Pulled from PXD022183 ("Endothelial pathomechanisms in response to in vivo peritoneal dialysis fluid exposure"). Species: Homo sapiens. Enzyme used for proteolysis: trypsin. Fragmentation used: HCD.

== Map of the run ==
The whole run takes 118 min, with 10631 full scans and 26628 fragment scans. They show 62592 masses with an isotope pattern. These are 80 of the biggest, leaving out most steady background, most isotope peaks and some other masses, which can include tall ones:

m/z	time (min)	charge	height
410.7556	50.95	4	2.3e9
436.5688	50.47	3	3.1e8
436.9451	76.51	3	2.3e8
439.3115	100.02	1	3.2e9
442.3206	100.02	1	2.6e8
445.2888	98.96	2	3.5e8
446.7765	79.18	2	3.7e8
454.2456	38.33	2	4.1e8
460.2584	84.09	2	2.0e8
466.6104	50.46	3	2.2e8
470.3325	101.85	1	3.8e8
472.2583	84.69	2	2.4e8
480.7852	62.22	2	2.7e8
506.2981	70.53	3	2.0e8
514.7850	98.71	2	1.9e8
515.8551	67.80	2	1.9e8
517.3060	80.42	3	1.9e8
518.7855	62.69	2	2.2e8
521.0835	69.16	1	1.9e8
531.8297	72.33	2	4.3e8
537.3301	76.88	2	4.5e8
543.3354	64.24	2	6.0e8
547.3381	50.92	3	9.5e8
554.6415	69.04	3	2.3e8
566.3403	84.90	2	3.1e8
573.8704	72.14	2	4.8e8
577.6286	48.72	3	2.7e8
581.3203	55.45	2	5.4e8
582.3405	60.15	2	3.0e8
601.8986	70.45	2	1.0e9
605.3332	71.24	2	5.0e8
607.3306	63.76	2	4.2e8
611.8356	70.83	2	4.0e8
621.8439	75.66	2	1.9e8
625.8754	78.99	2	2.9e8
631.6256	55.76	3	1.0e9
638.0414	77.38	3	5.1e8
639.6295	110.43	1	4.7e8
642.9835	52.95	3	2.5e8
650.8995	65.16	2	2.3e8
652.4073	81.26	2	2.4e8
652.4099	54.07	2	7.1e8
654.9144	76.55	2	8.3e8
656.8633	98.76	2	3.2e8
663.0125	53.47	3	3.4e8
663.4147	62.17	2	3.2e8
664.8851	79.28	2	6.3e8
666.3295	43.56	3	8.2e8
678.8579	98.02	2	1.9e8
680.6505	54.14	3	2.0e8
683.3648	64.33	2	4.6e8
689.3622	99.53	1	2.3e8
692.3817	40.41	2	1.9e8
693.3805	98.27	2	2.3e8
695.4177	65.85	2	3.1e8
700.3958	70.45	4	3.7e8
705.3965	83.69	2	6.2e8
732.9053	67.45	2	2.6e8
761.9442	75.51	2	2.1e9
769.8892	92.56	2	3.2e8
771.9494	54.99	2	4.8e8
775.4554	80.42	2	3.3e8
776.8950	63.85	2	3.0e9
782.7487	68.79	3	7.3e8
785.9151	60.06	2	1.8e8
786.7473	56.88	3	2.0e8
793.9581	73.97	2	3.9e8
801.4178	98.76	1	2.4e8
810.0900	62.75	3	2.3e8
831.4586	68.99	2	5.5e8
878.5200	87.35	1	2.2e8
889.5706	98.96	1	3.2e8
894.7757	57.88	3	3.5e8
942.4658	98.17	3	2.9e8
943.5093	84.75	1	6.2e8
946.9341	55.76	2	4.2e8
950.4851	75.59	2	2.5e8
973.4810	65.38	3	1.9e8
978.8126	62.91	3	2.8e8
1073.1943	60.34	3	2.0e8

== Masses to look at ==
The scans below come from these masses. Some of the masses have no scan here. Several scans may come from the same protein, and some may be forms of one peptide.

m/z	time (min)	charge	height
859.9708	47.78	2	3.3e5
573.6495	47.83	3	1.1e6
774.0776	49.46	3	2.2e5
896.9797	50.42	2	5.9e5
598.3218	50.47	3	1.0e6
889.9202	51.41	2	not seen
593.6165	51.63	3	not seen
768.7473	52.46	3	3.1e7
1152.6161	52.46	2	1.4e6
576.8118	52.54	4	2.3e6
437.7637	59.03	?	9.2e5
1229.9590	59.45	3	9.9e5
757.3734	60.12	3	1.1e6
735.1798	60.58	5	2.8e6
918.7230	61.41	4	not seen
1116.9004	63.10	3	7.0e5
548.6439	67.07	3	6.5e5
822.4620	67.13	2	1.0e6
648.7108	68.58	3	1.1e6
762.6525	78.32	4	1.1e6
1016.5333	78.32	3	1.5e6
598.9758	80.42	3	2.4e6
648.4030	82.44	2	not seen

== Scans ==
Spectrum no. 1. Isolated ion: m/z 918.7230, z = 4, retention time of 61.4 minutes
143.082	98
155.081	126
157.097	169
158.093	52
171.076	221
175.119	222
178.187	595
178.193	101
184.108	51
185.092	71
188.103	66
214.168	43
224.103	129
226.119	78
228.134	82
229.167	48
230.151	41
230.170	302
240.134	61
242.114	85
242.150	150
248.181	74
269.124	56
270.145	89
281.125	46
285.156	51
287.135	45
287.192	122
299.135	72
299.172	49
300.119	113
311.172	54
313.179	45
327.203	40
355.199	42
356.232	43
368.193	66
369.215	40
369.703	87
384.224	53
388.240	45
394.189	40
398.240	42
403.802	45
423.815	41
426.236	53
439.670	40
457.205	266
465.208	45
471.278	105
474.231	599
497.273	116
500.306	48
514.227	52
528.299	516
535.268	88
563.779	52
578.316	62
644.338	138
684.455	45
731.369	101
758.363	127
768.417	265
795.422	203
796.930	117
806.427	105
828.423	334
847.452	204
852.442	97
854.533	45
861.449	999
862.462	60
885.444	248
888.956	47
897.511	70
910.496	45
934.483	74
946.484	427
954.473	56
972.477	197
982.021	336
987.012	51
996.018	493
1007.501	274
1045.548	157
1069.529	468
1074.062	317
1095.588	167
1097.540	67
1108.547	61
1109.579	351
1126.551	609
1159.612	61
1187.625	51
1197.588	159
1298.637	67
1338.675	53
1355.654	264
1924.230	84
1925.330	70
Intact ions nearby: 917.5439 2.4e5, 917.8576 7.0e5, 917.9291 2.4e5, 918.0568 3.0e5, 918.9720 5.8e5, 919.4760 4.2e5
Likeliest peptide: [TMT6plex]-GPSGPP[Oxidation]GPDGNK[TMT6plex]GEP[Oxidation]GVVGAVGTAGPSGPSGLP[Oxidation]GER - 75%
Source protein: Collagen alpha-2(I) chain (COL1A2, P08123), if the peptide is right
Assigned peaks: 175.119 = y1, 474.231 = y4, 644.338 = y6, 731.369 = y7, 828.423 = y8, 885.444 = y9, 972.477 = y10, 1069.529 = y11, 535.268 = y11++, 1126.551 = y12, 563.779 = y12++, 1197.588 = y13, 1298.637 = y14, 1355.654 = y15, 287.192 = b1, 471.278 = b3, 528.299 = b4, 795.422 = b7, 1007.501 = b9, 768.417 = b12++, 796.930 = b13++, 861.449 = b14++, 946.484 = b16++, 996.018 = b17++, 1045.548 = b18++, 1074.062 = b19++, 1109.579 = b20++, 1187.625 = b22++, 158.093 = y1-NH3, 287.135 = y2-NH3, 457.205 = y4-NH3, 285.156 = y5-H2O++, 954.473 = y10-H2O, 1108.547 = y12-H2O, 852.442 = b14-H2O++, 987.012 = b17-H2O++, 500.306 = a4, 143.082 = internal-P[Oxidation]G-CO, 155.081 = internal-GP, 157.097 = internal-GV, 171.076 = internal-P[Oxidation]G, 185.092 = internal-PS, 224.103 = internal-PSG-H2O, 226.119 = internal-AGP, 228.134 = internal-VGA, 242.114 = internal-PSG, 270.145 = internal-P[Oxidation]GV, 299.135 = internal-GPSG, 300.119 = internal-GEP[Oxidation], 327.203 = internal-VVGA, 355.199 = internal-PSGL, 369.215 = internal-P[Oxidation]GVV, 426.236 = internal-P[Oxidation]GVVG, 497.273 = internal-P[Oxidation]GVVGA, 230.170 = whole tag

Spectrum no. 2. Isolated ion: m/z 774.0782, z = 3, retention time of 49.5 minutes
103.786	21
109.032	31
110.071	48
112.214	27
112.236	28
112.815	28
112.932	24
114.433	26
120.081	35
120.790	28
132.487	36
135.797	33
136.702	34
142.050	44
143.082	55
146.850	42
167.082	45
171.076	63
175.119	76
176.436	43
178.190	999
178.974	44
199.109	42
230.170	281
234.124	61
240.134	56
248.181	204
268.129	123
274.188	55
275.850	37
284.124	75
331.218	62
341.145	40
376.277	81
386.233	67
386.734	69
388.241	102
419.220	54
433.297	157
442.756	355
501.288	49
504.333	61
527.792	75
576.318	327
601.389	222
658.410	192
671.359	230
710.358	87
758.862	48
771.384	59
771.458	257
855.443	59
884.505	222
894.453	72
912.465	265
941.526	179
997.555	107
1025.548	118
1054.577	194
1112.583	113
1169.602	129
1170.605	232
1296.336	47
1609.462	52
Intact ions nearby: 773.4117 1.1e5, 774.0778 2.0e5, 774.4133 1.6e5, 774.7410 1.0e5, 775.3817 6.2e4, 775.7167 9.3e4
Likeliest peptide: [TMT6plex]-TGP[Oxidation]P[Oxidation]GPSGISGPP[Oxidation]GP[Oxidation]P[Oxidation]GPAGK[TMT6plex] - 75%
Source protein: Collagen alpha-2(I) chain (COL1A2, P08123), if the peptide is right
Assigned peaks: 376.277 = y1, 433.297 = y2, 504.333 = y3, 601.389 = y4, 658.410 = y5, 771.458 = y6, 386.233 = y6++, 884.505 = y7, 442.756 = y7++, 941.526 = y8, 1054.577 = y9, 527.792 = y9++, 576.318 = y10++, 331.218 = b1, 388.241 = b2, 501.288 = b3, 671.359 = b5, 855.443 = b7, 912.465 = b8, 1025.548 = b9, 1112.583 = b10, 1169.602 = b11, 894.453 = b8-H2O, 997.555 = a9, 143.082 = internal-GP[Oxidation]-CO, 171.076 = internal-GP[Oxidation], 268.129 = internal-P[Oxidation]GP, 284.124 = internal-GP[Oxidation]P[Oxidation], 341.145 = internal-GP[Oxidation]P[Oxidation]G, 230.170 = whole tag

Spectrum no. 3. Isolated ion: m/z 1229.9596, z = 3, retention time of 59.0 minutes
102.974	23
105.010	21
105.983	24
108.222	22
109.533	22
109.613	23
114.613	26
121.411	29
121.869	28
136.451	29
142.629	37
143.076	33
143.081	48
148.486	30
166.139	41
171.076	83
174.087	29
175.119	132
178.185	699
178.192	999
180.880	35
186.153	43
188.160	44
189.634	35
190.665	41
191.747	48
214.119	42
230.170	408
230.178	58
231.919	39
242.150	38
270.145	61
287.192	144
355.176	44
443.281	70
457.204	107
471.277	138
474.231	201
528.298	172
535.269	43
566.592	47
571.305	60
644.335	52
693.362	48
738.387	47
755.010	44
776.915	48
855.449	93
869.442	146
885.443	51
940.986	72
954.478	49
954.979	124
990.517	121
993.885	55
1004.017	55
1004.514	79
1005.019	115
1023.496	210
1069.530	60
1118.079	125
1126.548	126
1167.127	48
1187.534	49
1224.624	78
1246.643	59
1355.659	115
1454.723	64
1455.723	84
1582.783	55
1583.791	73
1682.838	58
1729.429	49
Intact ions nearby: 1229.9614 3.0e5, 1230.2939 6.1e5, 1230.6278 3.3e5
Likeliest peptide: [TMT6plex]-GPSGPP[Oxidation]GP[Oxidation]DGNK[TMT6plex]GEP[Oxidation]GVVGAVGTAGPSGPSGLP[Oxidation]GER - 30% / [TMT6plex]-GPSGP[Oxidation]P[Oxidation]GPDGNK[TMT6plex]GEP[Oxidation]GVVGAVGTAGPSGPSGLP[Oxidation]GER - 10%
Source protein: Collagen alpha-2(I) chain (COL1A2, P08123), if the peptide is right
Assigned peaks for the first candidate: 175.119 = y1, 474.231 = y4, 644.335 = y6, 885.443 = y9, 1069.530 = y11, 535.269 = y11++, 1126.548 = y12, 1355.659 = y15, 1454.723 = y16, 1582.783 = y18, 287.192 = b1, 471.277 = b3, 528.298 = b4, 1023.496 = b9, 869.442 = b14++, 954.478 = b16++, 1004.017 = b17++, 457.204 = y4-NH3, 443.281 = a3, 270.145 = internal-P[Oxidation]GV, 230.170 = whole tag, 1004.514 = b17++ isotope, 1005.019 = b17++ 2nd isotope, 1455.723 = y16 isotope, 1583.791 = y18 isotope

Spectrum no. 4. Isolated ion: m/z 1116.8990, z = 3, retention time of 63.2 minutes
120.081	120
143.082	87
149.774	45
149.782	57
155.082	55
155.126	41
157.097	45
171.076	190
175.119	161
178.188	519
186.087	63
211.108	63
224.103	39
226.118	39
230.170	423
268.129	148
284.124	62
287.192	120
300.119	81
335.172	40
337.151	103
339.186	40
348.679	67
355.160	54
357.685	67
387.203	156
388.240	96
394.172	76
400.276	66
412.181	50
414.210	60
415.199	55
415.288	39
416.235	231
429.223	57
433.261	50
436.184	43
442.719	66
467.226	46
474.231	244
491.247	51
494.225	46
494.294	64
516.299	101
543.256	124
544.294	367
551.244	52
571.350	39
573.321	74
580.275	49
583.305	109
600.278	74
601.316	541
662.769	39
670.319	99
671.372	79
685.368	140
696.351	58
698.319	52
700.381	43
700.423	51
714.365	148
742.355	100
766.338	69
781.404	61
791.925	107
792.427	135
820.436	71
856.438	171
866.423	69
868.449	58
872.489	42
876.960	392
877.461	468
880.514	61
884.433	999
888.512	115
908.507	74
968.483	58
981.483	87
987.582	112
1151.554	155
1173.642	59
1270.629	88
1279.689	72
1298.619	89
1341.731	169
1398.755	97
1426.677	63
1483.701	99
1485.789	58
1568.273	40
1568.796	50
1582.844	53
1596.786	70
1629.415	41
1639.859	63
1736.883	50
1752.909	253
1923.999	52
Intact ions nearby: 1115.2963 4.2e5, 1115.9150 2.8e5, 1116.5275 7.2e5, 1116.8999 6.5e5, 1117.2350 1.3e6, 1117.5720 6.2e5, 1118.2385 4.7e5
Likeliest peptide: [TMT6plex]-GEQGP[Oxidation]P[Oxidation]GPP[Oxidation]GFQGLP[Oxidation]GPSGPAGEVGK[TMT6plex]P[Oxidation]GER - 75%
Source protein: Collagen alpha-2(I) chain (COL1A2, P08123), if the peptide is right
Assigned peaks: 175.119 = y1, 474.231 = y4, 888.512 = y6, 987.582 = y7, 494.294 = y7++, 1173.642 = y9, 1341.731 = y11, 671.372 = y11++, 1398.755 = y12, 1485.789 = y13, 1582.844 = y14, 791.925 = y14++, 1639.859 = y15, 820.436 = y15++, 1752.909 = y16, 876.960 = y16++, 287.192 = b1, 416.235 = b2, 544.294 = b3, 601.316 = b4, 714.365 = b5, 884.433 = b7, 981.483 = b8, 1151.554 = b10, 1298.619 = b11, 1426.677 = b12, 1483.701 = b13, 1596.786 = b14, 868.449 = y16-NH3++, 583.305 = b4-H2O, 696.351 = b5-H2O, 866.423 = b7-H2O, 388.240 = a2, 516.299 = a3, 573.321 = a4, 856.438 = a7, 1270.629 = a11, 1568.796 = a14, 143.082 = internal-GP[Oxidation]-CO, 155.082 = internal-GP, 157.097 = internal-VG, 171.076 = internal-GP[Oxidation], 186.087 = internal-QG, 211.108 = internal-PP[Oxidation], 226.118 = internal-GPA, 268.129 = internal-P[Oxidation]GP, 284.124 = internal-GP[Oxidation]P[Oxidation], 300.119 = internal-P[Oxidation]GE, 355.160 = internal-P[Oxidation]GPS, 412.181 = internal-QGP[Oxidation]P[Oxidation], 415.199 = internal-PP[Oxidation]GF, 415.288 = internal-GK[TMT6plex], 467.226 = internal-PSGPAG, 494.225 = internal-P[Oxidation]P[Oxidation]GPP[Oxidation], 543.256 = internal-PP[Oxidation]GFQ, 551.244 = internal-P[Oxidation]P[Oxidation]GPP[Oxidation]G, 600.278 = internal-PP[Oxidation]GFQG, 120.081 = Imm-F, 230.170 = whole tag, 792.427 = y14++ isotope, 877.461 = y16++ isotope

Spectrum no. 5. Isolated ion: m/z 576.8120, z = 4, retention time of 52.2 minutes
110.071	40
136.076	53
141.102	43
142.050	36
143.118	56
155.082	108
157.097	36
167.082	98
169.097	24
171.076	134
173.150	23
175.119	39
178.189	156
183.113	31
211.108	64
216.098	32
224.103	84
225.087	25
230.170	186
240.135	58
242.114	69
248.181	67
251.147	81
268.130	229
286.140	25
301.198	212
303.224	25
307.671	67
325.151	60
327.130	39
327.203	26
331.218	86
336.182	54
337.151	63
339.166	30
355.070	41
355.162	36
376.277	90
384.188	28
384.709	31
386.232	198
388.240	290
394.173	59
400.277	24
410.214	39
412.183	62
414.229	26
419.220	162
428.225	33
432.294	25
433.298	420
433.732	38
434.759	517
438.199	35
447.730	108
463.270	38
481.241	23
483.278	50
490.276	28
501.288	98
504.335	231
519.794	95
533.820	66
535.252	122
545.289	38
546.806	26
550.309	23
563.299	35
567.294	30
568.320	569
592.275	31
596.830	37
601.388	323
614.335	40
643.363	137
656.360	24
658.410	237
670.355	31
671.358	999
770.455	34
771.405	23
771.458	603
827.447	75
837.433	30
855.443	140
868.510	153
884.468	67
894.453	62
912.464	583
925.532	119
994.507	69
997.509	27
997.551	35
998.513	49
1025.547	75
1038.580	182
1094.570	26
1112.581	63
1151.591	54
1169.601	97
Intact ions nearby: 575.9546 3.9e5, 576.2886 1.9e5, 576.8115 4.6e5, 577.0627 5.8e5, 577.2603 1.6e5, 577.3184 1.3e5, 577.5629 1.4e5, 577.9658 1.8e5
Likeliest peptide: [TMT6plex]-TGP[Oxidation]P[Oxidation]GPSGISGPP[Oxidation]GPP[Oxidation]GPAGK[TMT6plex] - 90%
Source protein: Collagen alpha-2(I) chain (COL1A2, P08123)
Assigned peaks: 376.277 = y1, 433.298 = y2, 504.335 = y3, 601.388 = y4, 301.198 = y4++, 658.410 = y5, 771.458 = y6, 386.232 = y6++, 868.510 = y7, 434.759 = y7++, 925.532 = y8, 463.270 = y8++, 1038.580 = y9, 519.794 = y9++, 568.320 = y10++, 596.830 = y11++, 331.218 = b1, 388.240 = b2, 501.288 = b3, 614.335 = b4, 671.358 = b5, 855.443 = b7, 912.464 = b8, 1025.547 = b9, 1112.581 = b10, 1169.601 = b11, 483.278 = b3-H2O, 837.433 = b7-H2O, 894.453 = b8-H2O, 1094.570 = b10-H2O, 1151.591 = b11-H2O, 303.224 = a1, 643.363 = a5, 827.447 = a7, 884.468 = a8, 997.551 = a9, 141.102 = internal-PA-CO, 155.082 = internal-GP, 169.097 = internal-PA, 171.076 = internal-GP[Oxidation], 183.113 = internal-PP[Oxidation]-CO, 211.108 = internal-PP[Oxidation], 224.103 = internal-GPS-H2O, 242.114 = internal-GPS, 268.130 = internal-P[Oxidation]GP, 325.151 = internal-GPP[Oxidation]G, 339.166 = internal-P[Oxidation]GPA, 355.162 = internal-P[Oxidation]GPS, 412.183 = internal-P[Oxidation]GPSG, 438.199 = internal-P[Oxidation]GPP[Oxidation]G, 535.252 = internal-PP[Oxidation]GPP[Oxidation]G, 230.170 = whole tag

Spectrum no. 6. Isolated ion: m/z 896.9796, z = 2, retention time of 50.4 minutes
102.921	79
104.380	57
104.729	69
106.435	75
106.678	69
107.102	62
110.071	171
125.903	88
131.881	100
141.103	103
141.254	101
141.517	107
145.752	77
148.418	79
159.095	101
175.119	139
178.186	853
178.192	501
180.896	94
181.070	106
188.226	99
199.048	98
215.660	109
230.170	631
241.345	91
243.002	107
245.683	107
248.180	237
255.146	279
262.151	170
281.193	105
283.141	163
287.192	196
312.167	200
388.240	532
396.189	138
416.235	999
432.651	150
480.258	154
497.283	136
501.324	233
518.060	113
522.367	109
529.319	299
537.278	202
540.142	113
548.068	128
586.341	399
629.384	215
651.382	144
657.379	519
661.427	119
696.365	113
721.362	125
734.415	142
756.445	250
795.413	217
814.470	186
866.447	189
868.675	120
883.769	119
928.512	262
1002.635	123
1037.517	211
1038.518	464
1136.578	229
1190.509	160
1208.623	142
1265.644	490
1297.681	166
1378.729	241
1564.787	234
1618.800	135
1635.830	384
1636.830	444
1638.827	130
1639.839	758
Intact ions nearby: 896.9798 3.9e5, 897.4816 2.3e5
Likeliest peptide: [TMT6plex]-GEIGAVGNAGP[Oxidation]AGPAGPR - 70%
Source protein: Collagen alpha-2(I) chain (COL1A2, P08123), if the peptide is right
Assigned peaks: 175.119 = y1, 497.283 = y5, 795.413 = y9, 866.447 = y10, 1037.517 = y12, 1136.578 = y13, 287.192 = b1, 416.235 = b2, 529.319 = b3, 586.341 = b4, 657.379 = b5, 756.445 = b6, 255.146 = y2-NH3, 312.167 = y3-NH3, 480.258 = y5-NH3, 537.278 = y6-NH3, 721.362 = y8-NH3, 388.240 = a2, 501.324 = a3, 629.384 = a5, 283.141 = internal-GPAG, 230.170 = whole tag

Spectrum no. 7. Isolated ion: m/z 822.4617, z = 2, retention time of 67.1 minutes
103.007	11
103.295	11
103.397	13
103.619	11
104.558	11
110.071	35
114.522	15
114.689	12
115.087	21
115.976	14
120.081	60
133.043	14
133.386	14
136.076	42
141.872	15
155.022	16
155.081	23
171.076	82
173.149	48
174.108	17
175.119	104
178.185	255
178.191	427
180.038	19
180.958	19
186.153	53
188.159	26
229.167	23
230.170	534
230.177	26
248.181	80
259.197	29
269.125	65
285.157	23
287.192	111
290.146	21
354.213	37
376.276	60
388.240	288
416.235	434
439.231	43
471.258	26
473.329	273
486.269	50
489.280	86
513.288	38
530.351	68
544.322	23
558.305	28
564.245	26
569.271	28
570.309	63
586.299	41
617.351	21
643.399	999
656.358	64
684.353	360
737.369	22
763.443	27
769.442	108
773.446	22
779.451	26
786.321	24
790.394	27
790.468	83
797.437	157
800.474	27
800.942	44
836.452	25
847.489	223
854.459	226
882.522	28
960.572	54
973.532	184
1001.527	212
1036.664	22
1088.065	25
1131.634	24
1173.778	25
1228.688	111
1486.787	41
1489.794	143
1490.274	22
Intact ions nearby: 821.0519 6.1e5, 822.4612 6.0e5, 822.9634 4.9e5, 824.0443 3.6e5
Likeliest peptide: [TMT6plex]-GEPGNIGFP[Oxidation]GPK[TMT6plex] - 90%
Source protein: Collagen alpha-2(I) chain (COL1A2, P08123)
Assigned peaks: 376.276 = y1, 473.329 = y2, 530.351 = y3, 643.399 = y4, 790.468 = y5, 847.489 = y6, 960.572 = y7, 1131.634 = y9, 1228.688 = y10, 287.192 = b1, 416.235 = b2, 513.288 = b3, 570.309 = b4, 684.353 = b5, 797.437 = b6, 854.459 = b7, 1001.527 = b8, 773.446 = y5-NH3, 836.452 = b7-H2O, 259.197 = a1, 388.240 = a2, 656.358 = a5, 769.442 = a6, 973.532 = a8, 155.081 = internal-PG, 171.076 = internal-P[Oxidation]G, 269.125 = internal-PGN, 285.157 = internal-GNI, 439.231 = internal-PGNIG, 586.299 = internal-PGNIGF, 120.081 = Imm-F, 230.170 = whole tag

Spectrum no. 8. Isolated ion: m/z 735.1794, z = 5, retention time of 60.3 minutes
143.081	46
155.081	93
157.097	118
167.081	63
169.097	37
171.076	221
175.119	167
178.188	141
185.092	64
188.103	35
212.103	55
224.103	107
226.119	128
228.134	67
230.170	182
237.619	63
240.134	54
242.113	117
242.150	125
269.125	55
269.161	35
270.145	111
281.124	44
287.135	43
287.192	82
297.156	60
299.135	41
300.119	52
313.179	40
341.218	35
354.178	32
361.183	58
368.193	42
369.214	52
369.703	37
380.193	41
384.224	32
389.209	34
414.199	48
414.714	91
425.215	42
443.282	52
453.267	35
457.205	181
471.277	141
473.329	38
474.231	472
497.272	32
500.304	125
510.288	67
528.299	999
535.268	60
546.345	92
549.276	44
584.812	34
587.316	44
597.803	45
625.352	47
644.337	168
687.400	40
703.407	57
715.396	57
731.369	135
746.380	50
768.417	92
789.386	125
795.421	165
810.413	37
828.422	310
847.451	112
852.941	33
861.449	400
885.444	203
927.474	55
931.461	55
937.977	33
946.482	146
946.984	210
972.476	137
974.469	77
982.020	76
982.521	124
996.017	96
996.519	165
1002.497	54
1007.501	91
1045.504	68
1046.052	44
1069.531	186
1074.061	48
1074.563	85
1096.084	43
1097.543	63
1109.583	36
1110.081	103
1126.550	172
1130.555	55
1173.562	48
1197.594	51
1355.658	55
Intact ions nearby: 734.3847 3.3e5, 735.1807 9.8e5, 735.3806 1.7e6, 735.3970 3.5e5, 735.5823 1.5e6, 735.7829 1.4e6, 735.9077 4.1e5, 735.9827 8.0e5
Likeliest peptide: [TMT6plex]-GPSGPP[Oxidation]GPDGNK[TMT6plex]GEP[Oxidation]GVVGAVGTAGPSGPSGLP[Oxidation]GER - 75%
Source protein: Collagen alpha-2(I) chain (COL1A2, P08123), if the peptide is right
Assigned peaks: 175.119 = y1, 361.183 = y3, 474.231 = y4, 237.619 = y4++, 587.316 = y5, 644.337 = y6, 731.369 = y7, 828.422 = y8, 414.714 = y8++, 885.444 = y9, 972.476 = y10, 1069.531 = y11, 535.268 = y11++, 1126.550 = y12, 1197.594 = y13, 1355.658 = y15, 927.474 = y28+++, 287.192 = b1, 471.277 = b3, 528.299 = b4, 625.352 = b5, 795.421 = b7, 1007.501 = b9, 768.417 = b12++, 861.449 = b14++, 946.482 = b16++, 996.017 = b17++, 1074.061 = b19++, 1109.583 = b20++, 287.135 = y2-NH3, 457.205 = y4-NH3, 810.413 = y8-H2O, 453.267 = b3-H2O, 510.288 = b4-H2O, 852.941 = b14-NH3++, 937.977 = b16-NH3++, 443.282 = a3, 500.304 = a4, 143.081 = internal-P[Oxidation]G-CO, 155.081 = internal-GP, 157.097 = internal-GV, 167.081 = internal-PS-H2O, 171.076 = internal-P[Oxidation]G, 185.092 = internal-PS, 224.103 = internal-PSG-H2O, 226.119 = internal-AGP, 228.134 = internal-VGA, 242.113 = internal-PSG, 270.145 = internal-P[Oxidation]GV, 299.135 = internal-GPSG, 300.119 = internal-GEP[Oxidation], 369.214 = internal-P[Oxidation]GVV, 497.272 = internal-P[Oxidation]GVVGA, 230.170 = whole tag, 946.984 = b16++ isotope, 996.519 = b17++ isotope, 1074.563 = b19++ isotope

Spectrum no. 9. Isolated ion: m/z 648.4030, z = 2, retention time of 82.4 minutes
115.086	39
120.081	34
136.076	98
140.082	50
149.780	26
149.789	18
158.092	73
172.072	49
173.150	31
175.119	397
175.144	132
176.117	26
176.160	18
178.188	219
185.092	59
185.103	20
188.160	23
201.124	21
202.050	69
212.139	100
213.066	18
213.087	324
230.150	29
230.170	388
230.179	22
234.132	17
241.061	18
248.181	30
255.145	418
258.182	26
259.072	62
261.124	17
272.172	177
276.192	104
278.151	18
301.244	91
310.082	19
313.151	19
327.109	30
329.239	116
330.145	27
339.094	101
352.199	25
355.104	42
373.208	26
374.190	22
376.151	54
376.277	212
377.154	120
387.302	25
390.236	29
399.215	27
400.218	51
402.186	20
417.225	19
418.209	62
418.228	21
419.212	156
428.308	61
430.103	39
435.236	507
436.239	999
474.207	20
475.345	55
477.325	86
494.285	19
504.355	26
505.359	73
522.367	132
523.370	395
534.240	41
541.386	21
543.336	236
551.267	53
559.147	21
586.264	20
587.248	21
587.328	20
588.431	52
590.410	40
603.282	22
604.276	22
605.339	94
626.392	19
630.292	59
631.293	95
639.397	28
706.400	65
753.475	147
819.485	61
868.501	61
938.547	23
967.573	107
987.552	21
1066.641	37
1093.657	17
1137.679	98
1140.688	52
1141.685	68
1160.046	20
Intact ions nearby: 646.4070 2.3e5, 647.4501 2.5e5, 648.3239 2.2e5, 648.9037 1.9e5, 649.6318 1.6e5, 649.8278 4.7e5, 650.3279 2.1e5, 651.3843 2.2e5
Likeliest peptide: [TMT6plex]-VVDYLTK[TMT6plex] - 99%
Source protein: 5'-nucleotidase domain-containing protein 1 (NT5DC1, Q5TFE4)
Assigned peaks: 376.277 = y1, 477.325 = y2, 590.410 = y3, 753.475 = y4, 868.501 = y5, 967.573 = y6, 329.239 = b1, 428.308 = b2, 543.336 = b3, 706.400 = b4, 819.485 = b5, 301.244 = a1, 639.397 = precursor-H2O++, 136.076 = Imm-Y, 230.170 = whole tag

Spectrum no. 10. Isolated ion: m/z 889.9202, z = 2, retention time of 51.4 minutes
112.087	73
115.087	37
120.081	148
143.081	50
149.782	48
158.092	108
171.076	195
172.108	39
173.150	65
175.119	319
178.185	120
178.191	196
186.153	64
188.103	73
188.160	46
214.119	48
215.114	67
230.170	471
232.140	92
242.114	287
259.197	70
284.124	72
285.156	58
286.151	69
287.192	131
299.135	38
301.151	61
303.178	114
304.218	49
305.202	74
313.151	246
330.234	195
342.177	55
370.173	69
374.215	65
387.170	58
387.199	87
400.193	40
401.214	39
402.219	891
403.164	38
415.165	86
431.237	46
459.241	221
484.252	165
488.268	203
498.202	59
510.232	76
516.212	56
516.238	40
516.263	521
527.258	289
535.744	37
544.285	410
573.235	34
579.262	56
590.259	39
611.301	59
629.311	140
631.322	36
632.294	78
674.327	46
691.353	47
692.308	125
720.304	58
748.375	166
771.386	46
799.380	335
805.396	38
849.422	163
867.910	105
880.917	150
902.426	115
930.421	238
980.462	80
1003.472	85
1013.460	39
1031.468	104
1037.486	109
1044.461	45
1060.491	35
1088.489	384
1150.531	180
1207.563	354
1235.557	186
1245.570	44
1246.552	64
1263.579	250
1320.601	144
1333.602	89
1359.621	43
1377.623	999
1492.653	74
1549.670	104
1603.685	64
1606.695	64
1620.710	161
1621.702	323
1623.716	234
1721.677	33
Likeliest peptide: [TMT6plex]-GDGGP[Oxidation]P[Oxidation]GMTGFP[Oxidation]GAAGR - 75%
Source protein: Collagen alpha-2(I) chain (COL1A2, P08123), if the peptide is right
Assigned peaks: 175.119 = y1, 232.140 = y2, 303.178 = y3, 374.215 = y4, 431.237 = y5, 544.285 = y6, 691.353 = y7, 748.375 = y8, 849.422 = y9, 980.462 = y10, 1037.486 = y11, 1150.531 = y12, 1263.579 = y13, 632.294 = y13++, 1320.601 = y14, 1377.623 = y15, 1492.653 = y16, 287.192 = b1, 402.219 = b2, 459.241 = b3, 516.263 = b4, 629.311 = b5, 799.380 = b7, 930.421 = b8, 1031.468 = b9, 1088.489 = b10, 1235.557 = b11, 158.092 = y1-NH3, 215.114 = y2-NH3, 286.151 = y3-NH3, 527.258 = y6-NH3, 674.327 = y7-NH3, 1245.570 = y13-H2O, 1246.552 = y13-NH3, 1359.621 = y15-H2O, 611.301 = b5-H2O, 1013.460 = b9-H2O, 259.197 = a1, 488.268 = a4, 771.386 = a7, 902.426 = a8, 1003.472 = a9, 1060.491 = a10, 1207.563 = a11, 880.917 = precursor-H2O++, 115.087 = internal-AA-CO, 143.081 = internal-AA, 171.076 = internal-GP[Oxidation], 242.114 = internal-P[Oxidation]GA, 284.124 = internal-GP[Oxidation]P[Oxidation], 313.151 = internal-P[Oxidation]GAA, 370.173 = internal-P[Oxidation]GAAG, 403.164 = internal-P[Oxidation]GMT, 415.165 = internal-P[Oxidation]P[Oxidation]GM, 516.212 = internal-P[Oxidation]P[Oxidation]GMT, 573.235 = internal-P[Oxidation]P[Oxidation]GMTG, 112.087 = Imm-R-NH3, 120.081 = Imm-F, 230.170 = whole tag

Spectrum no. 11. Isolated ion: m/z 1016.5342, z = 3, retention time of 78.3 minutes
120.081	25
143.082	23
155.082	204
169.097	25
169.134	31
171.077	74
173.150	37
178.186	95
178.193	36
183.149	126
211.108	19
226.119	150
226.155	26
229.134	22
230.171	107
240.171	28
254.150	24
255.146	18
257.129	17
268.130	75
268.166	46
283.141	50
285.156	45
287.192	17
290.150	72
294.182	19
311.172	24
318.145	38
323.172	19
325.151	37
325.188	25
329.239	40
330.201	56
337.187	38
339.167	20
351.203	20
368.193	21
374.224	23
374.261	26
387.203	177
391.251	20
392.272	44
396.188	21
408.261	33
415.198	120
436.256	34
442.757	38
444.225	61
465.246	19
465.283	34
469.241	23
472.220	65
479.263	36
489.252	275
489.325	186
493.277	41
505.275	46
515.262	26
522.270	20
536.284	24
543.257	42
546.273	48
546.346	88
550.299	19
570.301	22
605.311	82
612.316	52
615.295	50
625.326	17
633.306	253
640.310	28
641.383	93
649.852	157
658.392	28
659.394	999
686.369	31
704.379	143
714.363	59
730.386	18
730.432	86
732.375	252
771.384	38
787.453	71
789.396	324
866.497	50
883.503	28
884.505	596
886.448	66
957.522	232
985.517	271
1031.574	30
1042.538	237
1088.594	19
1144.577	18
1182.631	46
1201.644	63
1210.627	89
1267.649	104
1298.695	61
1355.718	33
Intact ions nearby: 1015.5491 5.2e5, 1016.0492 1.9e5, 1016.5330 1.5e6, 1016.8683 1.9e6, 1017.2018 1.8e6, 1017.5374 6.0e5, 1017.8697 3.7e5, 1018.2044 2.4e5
Likeliest peptide: [TMT6plex]-GSDGSVGPVGPAGPIGSAGPP[Oxidation]GFPGAP[Oxidation]GP[Oxidation]K[TMT6plex] - 90%
Source protein: Collagen alpha-2(I) chain (COL1A2, P08123)
Assigned peaks: 489.325 = y2, 546.346 = y3, 659.394 = y4, 330.201 = y4++, 730.432 = y5, 787.453 = y6, 884.505 = y7, 442.757 = y7++, 1031.574 = y8, 1088.594 = y9, 1201.644 = y10, 1298.695 = y11, 649.852 = y11++, 1355.718 = y12, 287.192 = b1, 374.224 = b2, 489.252 = b3, 546.273 = b4, 633.306 = b5, 732.375 = b6, 789.396 = b7, 886.448 = b8, 985.517 = b9, 1042.538 = b10, 1210.627 = b12, 1267.649 = b13, 641.383 = y4-H2O, 536.284 = y9-NH3++, 615.295 = b5-H2O, 714.363 = b6-H2O, 771.384 = b7-H2O, 605.311 = a5, 704.379 = a6, 957.522 = a9, 1182.631 = a12, 143.082 = internal-P[Oxidation]G-CO, 155.082 = internal-GP, 169.097 = internal-PA, 171.077 = internal-P[Oxidation]G, 211.108 = internal-PP[Oxidation], 226.119 = internal-GPA, 254.150 = internal-VGP, 268.130 = internal-GPP[Oxidation], 268.166 = internal-GPI, 283.141 = internal-GPAG, 311.172 = internal-GPVG, 318.145 = internal-P[Oxidation]GF, 323.172 = internal-PAGP, 325.151 = internal-GPP[Oxidation]G, 325.188 = internal-VGPA, 339.167 = internal-AGPP[Oxidation], 351.203 = internal-PVGP, 396.188 = internal-PGAP[Oxidation]G, 415.198 = internal-PP[Oxidation]GF, 436.256 = internal-PAGPI, 472.220 = internal-P[Oxidation]GFPG, 479.263 = internal-PVGPAG, 493.277 = internal-PAGPIG, 543.257 = internal-P[Oxidation]GFPGA, 120.081 = Imm-F, 230.171 = whole tag

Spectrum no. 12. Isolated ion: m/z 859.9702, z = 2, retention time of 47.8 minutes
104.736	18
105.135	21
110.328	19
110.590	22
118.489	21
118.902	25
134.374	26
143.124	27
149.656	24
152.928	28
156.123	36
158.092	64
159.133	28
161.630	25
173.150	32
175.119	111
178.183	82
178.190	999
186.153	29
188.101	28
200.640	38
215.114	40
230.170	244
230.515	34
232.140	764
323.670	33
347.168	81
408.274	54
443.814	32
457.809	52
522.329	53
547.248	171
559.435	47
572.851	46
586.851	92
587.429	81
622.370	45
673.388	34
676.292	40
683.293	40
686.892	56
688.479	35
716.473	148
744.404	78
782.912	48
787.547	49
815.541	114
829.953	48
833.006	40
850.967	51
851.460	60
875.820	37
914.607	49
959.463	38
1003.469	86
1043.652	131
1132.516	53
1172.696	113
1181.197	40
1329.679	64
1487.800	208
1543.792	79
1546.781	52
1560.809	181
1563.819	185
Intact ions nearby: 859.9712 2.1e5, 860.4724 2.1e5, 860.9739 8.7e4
Likeliest peptide: [TMT6plex]-K[TMT6plex]EVVEEAEN[Deamidated]GR - 99%
Source protein: Prothymosin alpha (PTMA, P06454)
Assigned peaks: 175.119 = y1, 232.140 = y2, 347.168 = y3, 547.248 = y5, 676.292 = y6, 1003.469 = y9, 1132.516 = y10, 587.429 = b1, 716.473 = b2, 815.541 = b3, 914.607 = b4, 1043.652 = b5, 522.329 = b5++, 1172.696 = b6, 586.851 = b6++, 622.370 = b7++, 686.892 = b8++, 1487.800 = b9, 744.404 = b9++, 158.092 = y1-NH3, 215.114 = y2-NH3, 559.435 = a1, 688.479 = a2, 787.547 = a3, 850.967 = precursor-H2O++, 851.460 = precursor-NH3++, 230.170 = whole tag

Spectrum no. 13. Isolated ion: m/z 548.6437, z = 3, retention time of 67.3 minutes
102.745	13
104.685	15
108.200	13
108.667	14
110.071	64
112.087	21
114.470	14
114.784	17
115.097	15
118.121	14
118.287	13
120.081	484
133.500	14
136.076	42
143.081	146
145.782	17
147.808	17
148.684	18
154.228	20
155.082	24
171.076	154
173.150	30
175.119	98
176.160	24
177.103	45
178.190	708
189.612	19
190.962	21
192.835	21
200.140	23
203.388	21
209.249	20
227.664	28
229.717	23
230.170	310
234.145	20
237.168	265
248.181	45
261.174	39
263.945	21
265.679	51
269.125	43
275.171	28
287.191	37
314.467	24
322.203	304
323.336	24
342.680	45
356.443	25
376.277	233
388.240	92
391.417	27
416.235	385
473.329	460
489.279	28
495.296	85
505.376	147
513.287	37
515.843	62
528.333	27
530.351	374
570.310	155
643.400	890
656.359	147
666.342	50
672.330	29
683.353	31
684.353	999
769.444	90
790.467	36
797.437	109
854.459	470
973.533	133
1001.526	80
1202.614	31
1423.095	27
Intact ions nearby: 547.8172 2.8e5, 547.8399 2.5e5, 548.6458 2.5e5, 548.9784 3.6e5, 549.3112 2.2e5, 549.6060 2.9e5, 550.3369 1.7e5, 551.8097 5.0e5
Same neutral mass as scan 7, in a different charge state and at about the same time. Recurring here: scan 7's b6, b7, b8, y1, y2, y3, y4 and y5.
Likeliest peptide: [TMT6plex]-GEPGNIGFP[Oxidation]GPK[TMT6plex] - 90%
Source protein: Collagen alpha-2(I) chain (COL1A2, P08123)
Assigned peaks: 376.277 = y1, 473.329 = y2, 237.168 = y2++, 530.351 = y3, 265.679 = y3++, 643.400 = y4, 322.203 = y4++, 790.467 = y5, 287.191 = b1, 416.235 = b2, 513.287 = b3, 570.310 = b4, 684.353 = b5, 797.437 = b6, 854.459 = b7, 1001.526 = b8, 666.342 = b5-H2O, 388.240 = a2, 656.359 = a5, 769.444 = a6, 973.533 = a8, 143.081 = internal-P[Oxidation]G-CO, 155.082 = internal-PG, 171.076 = internal-P[Oxidation]G, 269.125 = internal-PGN, 120.081 = Imm-F, 230.170 = whole tag

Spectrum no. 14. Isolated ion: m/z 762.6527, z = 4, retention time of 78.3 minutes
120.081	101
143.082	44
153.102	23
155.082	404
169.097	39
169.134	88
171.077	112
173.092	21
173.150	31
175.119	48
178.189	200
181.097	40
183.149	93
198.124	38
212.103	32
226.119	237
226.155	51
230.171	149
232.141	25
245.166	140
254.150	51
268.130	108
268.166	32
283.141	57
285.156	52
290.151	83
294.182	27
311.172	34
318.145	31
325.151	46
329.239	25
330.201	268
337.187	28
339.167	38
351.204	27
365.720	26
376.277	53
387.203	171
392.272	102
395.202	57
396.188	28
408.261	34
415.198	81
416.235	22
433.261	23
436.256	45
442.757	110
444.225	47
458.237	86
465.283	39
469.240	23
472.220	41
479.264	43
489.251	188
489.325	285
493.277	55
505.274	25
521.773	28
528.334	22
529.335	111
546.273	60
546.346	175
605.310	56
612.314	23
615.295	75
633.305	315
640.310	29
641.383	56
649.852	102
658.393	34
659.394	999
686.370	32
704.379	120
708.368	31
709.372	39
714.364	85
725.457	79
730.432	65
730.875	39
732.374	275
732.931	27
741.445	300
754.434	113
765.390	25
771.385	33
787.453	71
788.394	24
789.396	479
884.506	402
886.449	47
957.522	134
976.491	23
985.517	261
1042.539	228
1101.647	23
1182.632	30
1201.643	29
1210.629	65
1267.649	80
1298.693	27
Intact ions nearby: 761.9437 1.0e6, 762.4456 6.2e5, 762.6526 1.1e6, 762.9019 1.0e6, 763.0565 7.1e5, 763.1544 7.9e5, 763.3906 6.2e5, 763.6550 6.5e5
Same neutral mass as scan 11, in a different charge state and at about the same time. The peaks in common include scan 11's y4++, y5, y6, y7, y7++, y10, y11 and y11++.
Likeliest peptide: [TMT6plex]-GSDGSVGPVGPAGPIGSAGPP[Oxidation]GFPGAP[Oxidation]GP[Oxidation]K[TMT6plex] - 70%
Source protein: Collagen alpha-2(I) chain (COL1A2, P08123), if the peptide is right
Assigned peaks: 376.277 = y1, 489.325 = y2, 245.166 = y2++, 546.346 = y3, 659.394 = y4, 330.201 = y4++, 730.432 = y5, 365.720 = y5++, 787.453 = y6, 884.506 = y7, 442.757 = y7++, 1201.643 = y10, 1298.693 = y11, 649.852 = y11++, 489.251 = b3, 546.273 = b4, 633.305 = b5, 732.374 = b6, 789.396 = b7, 886.449 = b8, 985.517 = b9, 1042.539 = b10, 1210.629 = b12, 1267.649 = b13, 528.334 = y3-H2O, 641.383 = y4-H2O, 615.295 = b5-H2O, 714.364 = b6-H2O, 771.385 = b7-H2O, 605.310 = a5, 704.379 = a6, 957.522 = a9, 1182.632 = a12, 143.082 = internal-P[Oxidation]G-CO, 155.082 = internal-GP, 169.097 = internal-PA, 171.077 = internal-P[Oxidation]G, 226.119 = internal-GPA, 254.150 = internal-VGP, 268.130 = internal-GPP[Oxidation], 268.166 = internal-GPI, 283.141 = internal-GPAG, 311.172 = internal-GPVG, 318.145 = internal-P[Oxidation]GF, 325.151 = internal-GPP[Oxidation]G, 339.167 = internal-AGPP[Oxidation], 351.204 = internal-PVGP, 396.188 = internal-PGAP[Oxidation]G, 415.198 = internal-PP[Oxidation]GF, 436.256 = internal-PAGPI, 472.220 = internal-P[Oxidation]GFPG, 479.264 = internal-PVGPAG, 493.277 = internal-PAGPIG, 120.081 = Imm-F, 230.171 = whole tag

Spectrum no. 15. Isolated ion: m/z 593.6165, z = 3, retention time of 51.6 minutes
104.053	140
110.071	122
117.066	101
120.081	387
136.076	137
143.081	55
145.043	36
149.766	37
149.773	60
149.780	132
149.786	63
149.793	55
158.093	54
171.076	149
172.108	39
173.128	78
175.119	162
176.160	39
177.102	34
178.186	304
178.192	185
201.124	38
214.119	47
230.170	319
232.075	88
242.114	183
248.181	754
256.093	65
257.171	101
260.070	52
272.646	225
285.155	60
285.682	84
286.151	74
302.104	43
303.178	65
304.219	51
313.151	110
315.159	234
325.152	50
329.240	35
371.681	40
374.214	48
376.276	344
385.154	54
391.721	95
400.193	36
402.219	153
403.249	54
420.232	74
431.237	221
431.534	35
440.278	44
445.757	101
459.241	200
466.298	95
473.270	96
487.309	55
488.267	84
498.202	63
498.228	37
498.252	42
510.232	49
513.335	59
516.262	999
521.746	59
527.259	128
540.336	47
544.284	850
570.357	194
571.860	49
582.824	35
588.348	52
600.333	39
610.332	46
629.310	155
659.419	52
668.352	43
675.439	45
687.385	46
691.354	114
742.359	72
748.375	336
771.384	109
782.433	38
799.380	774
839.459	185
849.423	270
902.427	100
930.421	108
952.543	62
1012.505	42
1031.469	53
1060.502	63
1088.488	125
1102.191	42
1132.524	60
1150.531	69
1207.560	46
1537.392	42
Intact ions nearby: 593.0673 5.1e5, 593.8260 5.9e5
Likeliest peptide: [TMT6plex]-GDGGP[Oxidation]P[Oxidation]GMTGFP[Oxidation]GAAGR - 75%
Source protein: Collagen alpha-2(I) chain (COL1A2, P08123), if the peptide is right
Assigned peaks: 175.119 = y1, 303.178 = y3, 374.214 = y4, 431.237 = y5, 544.284 = y6, 272.646 = y6++, 691.354 = y7, 748.375 = y8, 849.423 = y9, 1150.531 = y12, 402.219 = b2, 459.241 = b3, 516.262 = b4, 629.310 = b5, 742.359 = b6, 799.380 = b7, 930.421 = b8, 1031.469 = b9, 1088.488 = b10, 158.093 = y1-NH3, 286.151 = y3-NH3, 527.259 = y6-NH3, 1132.524 = y12-H2O, 498.252 = b4-H2O, 488.267 = a4, 771.384 = a7, 902.427 = a8, 143.081 = internal-AA, 171.076 = internal-GP[Oxidation], 242.114 = internal-P[Oxidation]GA, 313.151 = internal-P[Oxidation]GAA, 104.053 = Imm-M, 120.081 = Imm-F, 230.170 = whole tag

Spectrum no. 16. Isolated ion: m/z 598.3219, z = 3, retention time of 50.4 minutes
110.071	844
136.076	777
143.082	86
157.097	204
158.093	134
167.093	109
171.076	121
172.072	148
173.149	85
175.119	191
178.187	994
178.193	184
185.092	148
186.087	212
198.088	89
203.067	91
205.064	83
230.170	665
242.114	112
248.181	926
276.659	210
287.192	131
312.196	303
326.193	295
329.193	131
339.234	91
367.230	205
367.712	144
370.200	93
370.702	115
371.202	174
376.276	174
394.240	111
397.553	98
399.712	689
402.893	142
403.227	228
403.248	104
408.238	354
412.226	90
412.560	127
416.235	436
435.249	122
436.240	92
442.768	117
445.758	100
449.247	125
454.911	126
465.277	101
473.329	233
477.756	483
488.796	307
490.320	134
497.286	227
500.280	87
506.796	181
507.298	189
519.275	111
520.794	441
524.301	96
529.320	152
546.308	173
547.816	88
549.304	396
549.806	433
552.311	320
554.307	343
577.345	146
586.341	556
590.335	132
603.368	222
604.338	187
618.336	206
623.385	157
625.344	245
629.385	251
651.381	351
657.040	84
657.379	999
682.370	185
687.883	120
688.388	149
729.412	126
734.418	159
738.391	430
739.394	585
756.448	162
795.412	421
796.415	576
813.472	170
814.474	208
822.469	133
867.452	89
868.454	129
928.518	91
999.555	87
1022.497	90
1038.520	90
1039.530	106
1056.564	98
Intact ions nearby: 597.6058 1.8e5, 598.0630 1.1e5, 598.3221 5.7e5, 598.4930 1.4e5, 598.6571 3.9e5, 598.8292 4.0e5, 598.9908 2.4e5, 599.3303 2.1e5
Likeliest peptide: [TMT6plex]-GEIGAVGNAGP[Oxidation]AGPAGPR - 90%
Source protein: Collagen alpha-2(I) chain (COL1A2, P08123)
Assigned peaks: 175.119 = y1, 329.193 = y3, 497.286 = y5, 554.307 = y6, 625.344 = y7, 738.391 = y8, 795.412 = y9, 287.192 = b1, 416.235 = b2, 529.320 = b3, 586.341 = b4, 657.379 = b5, 756.448 = b6, 813.472 = b7, 158.093 = y1-NH3, 629.385 = a5, 242.114 = internal-AGP[Oxidation], 230.170 = whole tag

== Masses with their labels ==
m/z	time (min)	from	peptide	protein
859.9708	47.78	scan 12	[TMT6plex]-K[TMT6plex]EVVEEAEN[Deamidated]GR	PTMA
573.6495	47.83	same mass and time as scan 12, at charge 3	[TMT6plex]-K[TMT6plex]EVVEEAEN[Deamidated]GR	PTMA
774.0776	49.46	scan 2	[TMT6plex]-TGP[Oxidation]P[Oxidation]GPSGISGPP[Oxidation]GP[Oxidation]P[Oxidation]GPAGK[TMT6plex] (uncertain)	COL1A2, if the peptide is right
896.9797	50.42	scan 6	[TMT6plex]-GEIGAVGNAGP[Oxidation]AGPAGPR (uncertain)	COL1A2, if the peptide is right
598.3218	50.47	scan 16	[TMT6plex]-GEIGAVGNAGP[Oxidation]AGPAGPR	COL1A2
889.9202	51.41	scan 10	[TMT6plex]-GDGGP[Oxidation]P[Oxidation]GMTGFP[Oxidation]GAAGR (uncertain)	COL1A2, if the peptide is right
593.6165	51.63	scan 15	[TMT6plex]-GDGGP[Oxidation]P[Oxidation]GMTGFP[Oxidation]GAAGR (uncertain)	COL1A2, if the peptide is right
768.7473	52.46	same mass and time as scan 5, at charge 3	[TMT6plex]-TGP[Oxidation]P[Oxidation]GPSGISGPP[Oxidation]GPP[Oxidation]GPAGK[TMT6plex]	COL1A2
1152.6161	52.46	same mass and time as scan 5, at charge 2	[TMT6plex]-TGP[Oxidation]P[Oxidation]GPSGISGPP[Oxidation]GPP[Oxidation]GPAGK[TMT6plex]	COL1A2
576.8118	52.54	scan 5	[TMT6plex]-TGP[Oxidation]P[Oxidation]GPSGISGPP[Oxidation]GPP[Oxidation]GPAGK[TMT6plex]	COL1A2
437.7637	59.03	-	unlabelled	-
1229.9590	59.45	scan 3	[TMT6plex]-GPSGPP[Oxidation]GP[Oxidation]DGNK[TMT6plex]GEP[Oxidation]GVVGAVGTAGPSGPSGLP[Oxidation]GER (only a guess)	COL1A2, if the peptide is right
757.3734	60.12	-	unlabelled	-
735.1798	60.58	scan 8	[TMT6plex]-GPSGPP[Oxidation]GPDGNK[TMT6plex]GEP[Oxidation]GVVGAVGTAGPSGPSGLP[Oxidation]GER (uncertain)	COL1A2, if the peptide is right
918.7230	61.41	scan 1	[TMT6plex]-GPSGPP[Oxidation]GPDGNK[TMT6plex]GEP[Oxidation]GVVGAVGTAGPSGPSGLP[Oxidation]GER (uncertain)	COL1A2, if the peptide is right
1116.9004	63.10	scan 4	[TMT6plex]-GEQGP[Oxidation]P[Oxidation]GPP[Oxidation]GFQGLP[Oxidation]GPSGPAGEVGK[TMT6plex]P[Oxidation]GER (uncertain)	COL1A2, if the peptide is right
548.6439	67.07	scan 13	[TMT6plex]-GEPGNIGFP[Oxidation]GPK[TMT6plex]	COL1A2
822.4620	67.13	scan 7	[TMT6plex]-GEPGNIGFP[Oxidation]GPK[TMT6plex]	COL1A2
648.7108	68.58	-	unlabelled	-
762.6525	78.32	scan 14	[TMT6plex]-GSDGSVGPVGPAGPIGSAGPP[Oxidation]GFPGAP[Oxidation]GP[Oxidation]K[TMT6plex] (uncertain)	COL1A2, if the peptide is right
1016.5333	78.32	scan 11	[TMT6plex]-GSDGSVGPVGPAGPIGSAGPP[Oxidation]GFPGAP[Oxidation]GP[Oxidation]K[TMT6plex]	COL1A2
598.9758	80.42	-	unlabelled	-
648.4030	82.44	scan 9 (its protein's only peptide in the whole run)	[TMT6plex]-VVDYLTK[TMT6plex]	NT5DC1 (rests on one peptide)

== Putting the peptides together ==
- Scans 5, 7, 11, 13 and 16: 4 peptides of Collagen alpha-2(I) chain (COL1A2, P08123). These scans cover residues 235-282, 487-498 and 795-815 of its 1366 residues. Scans 1, 2, 3, 4, 6, 8, 10, 14 and 15 may belong here too.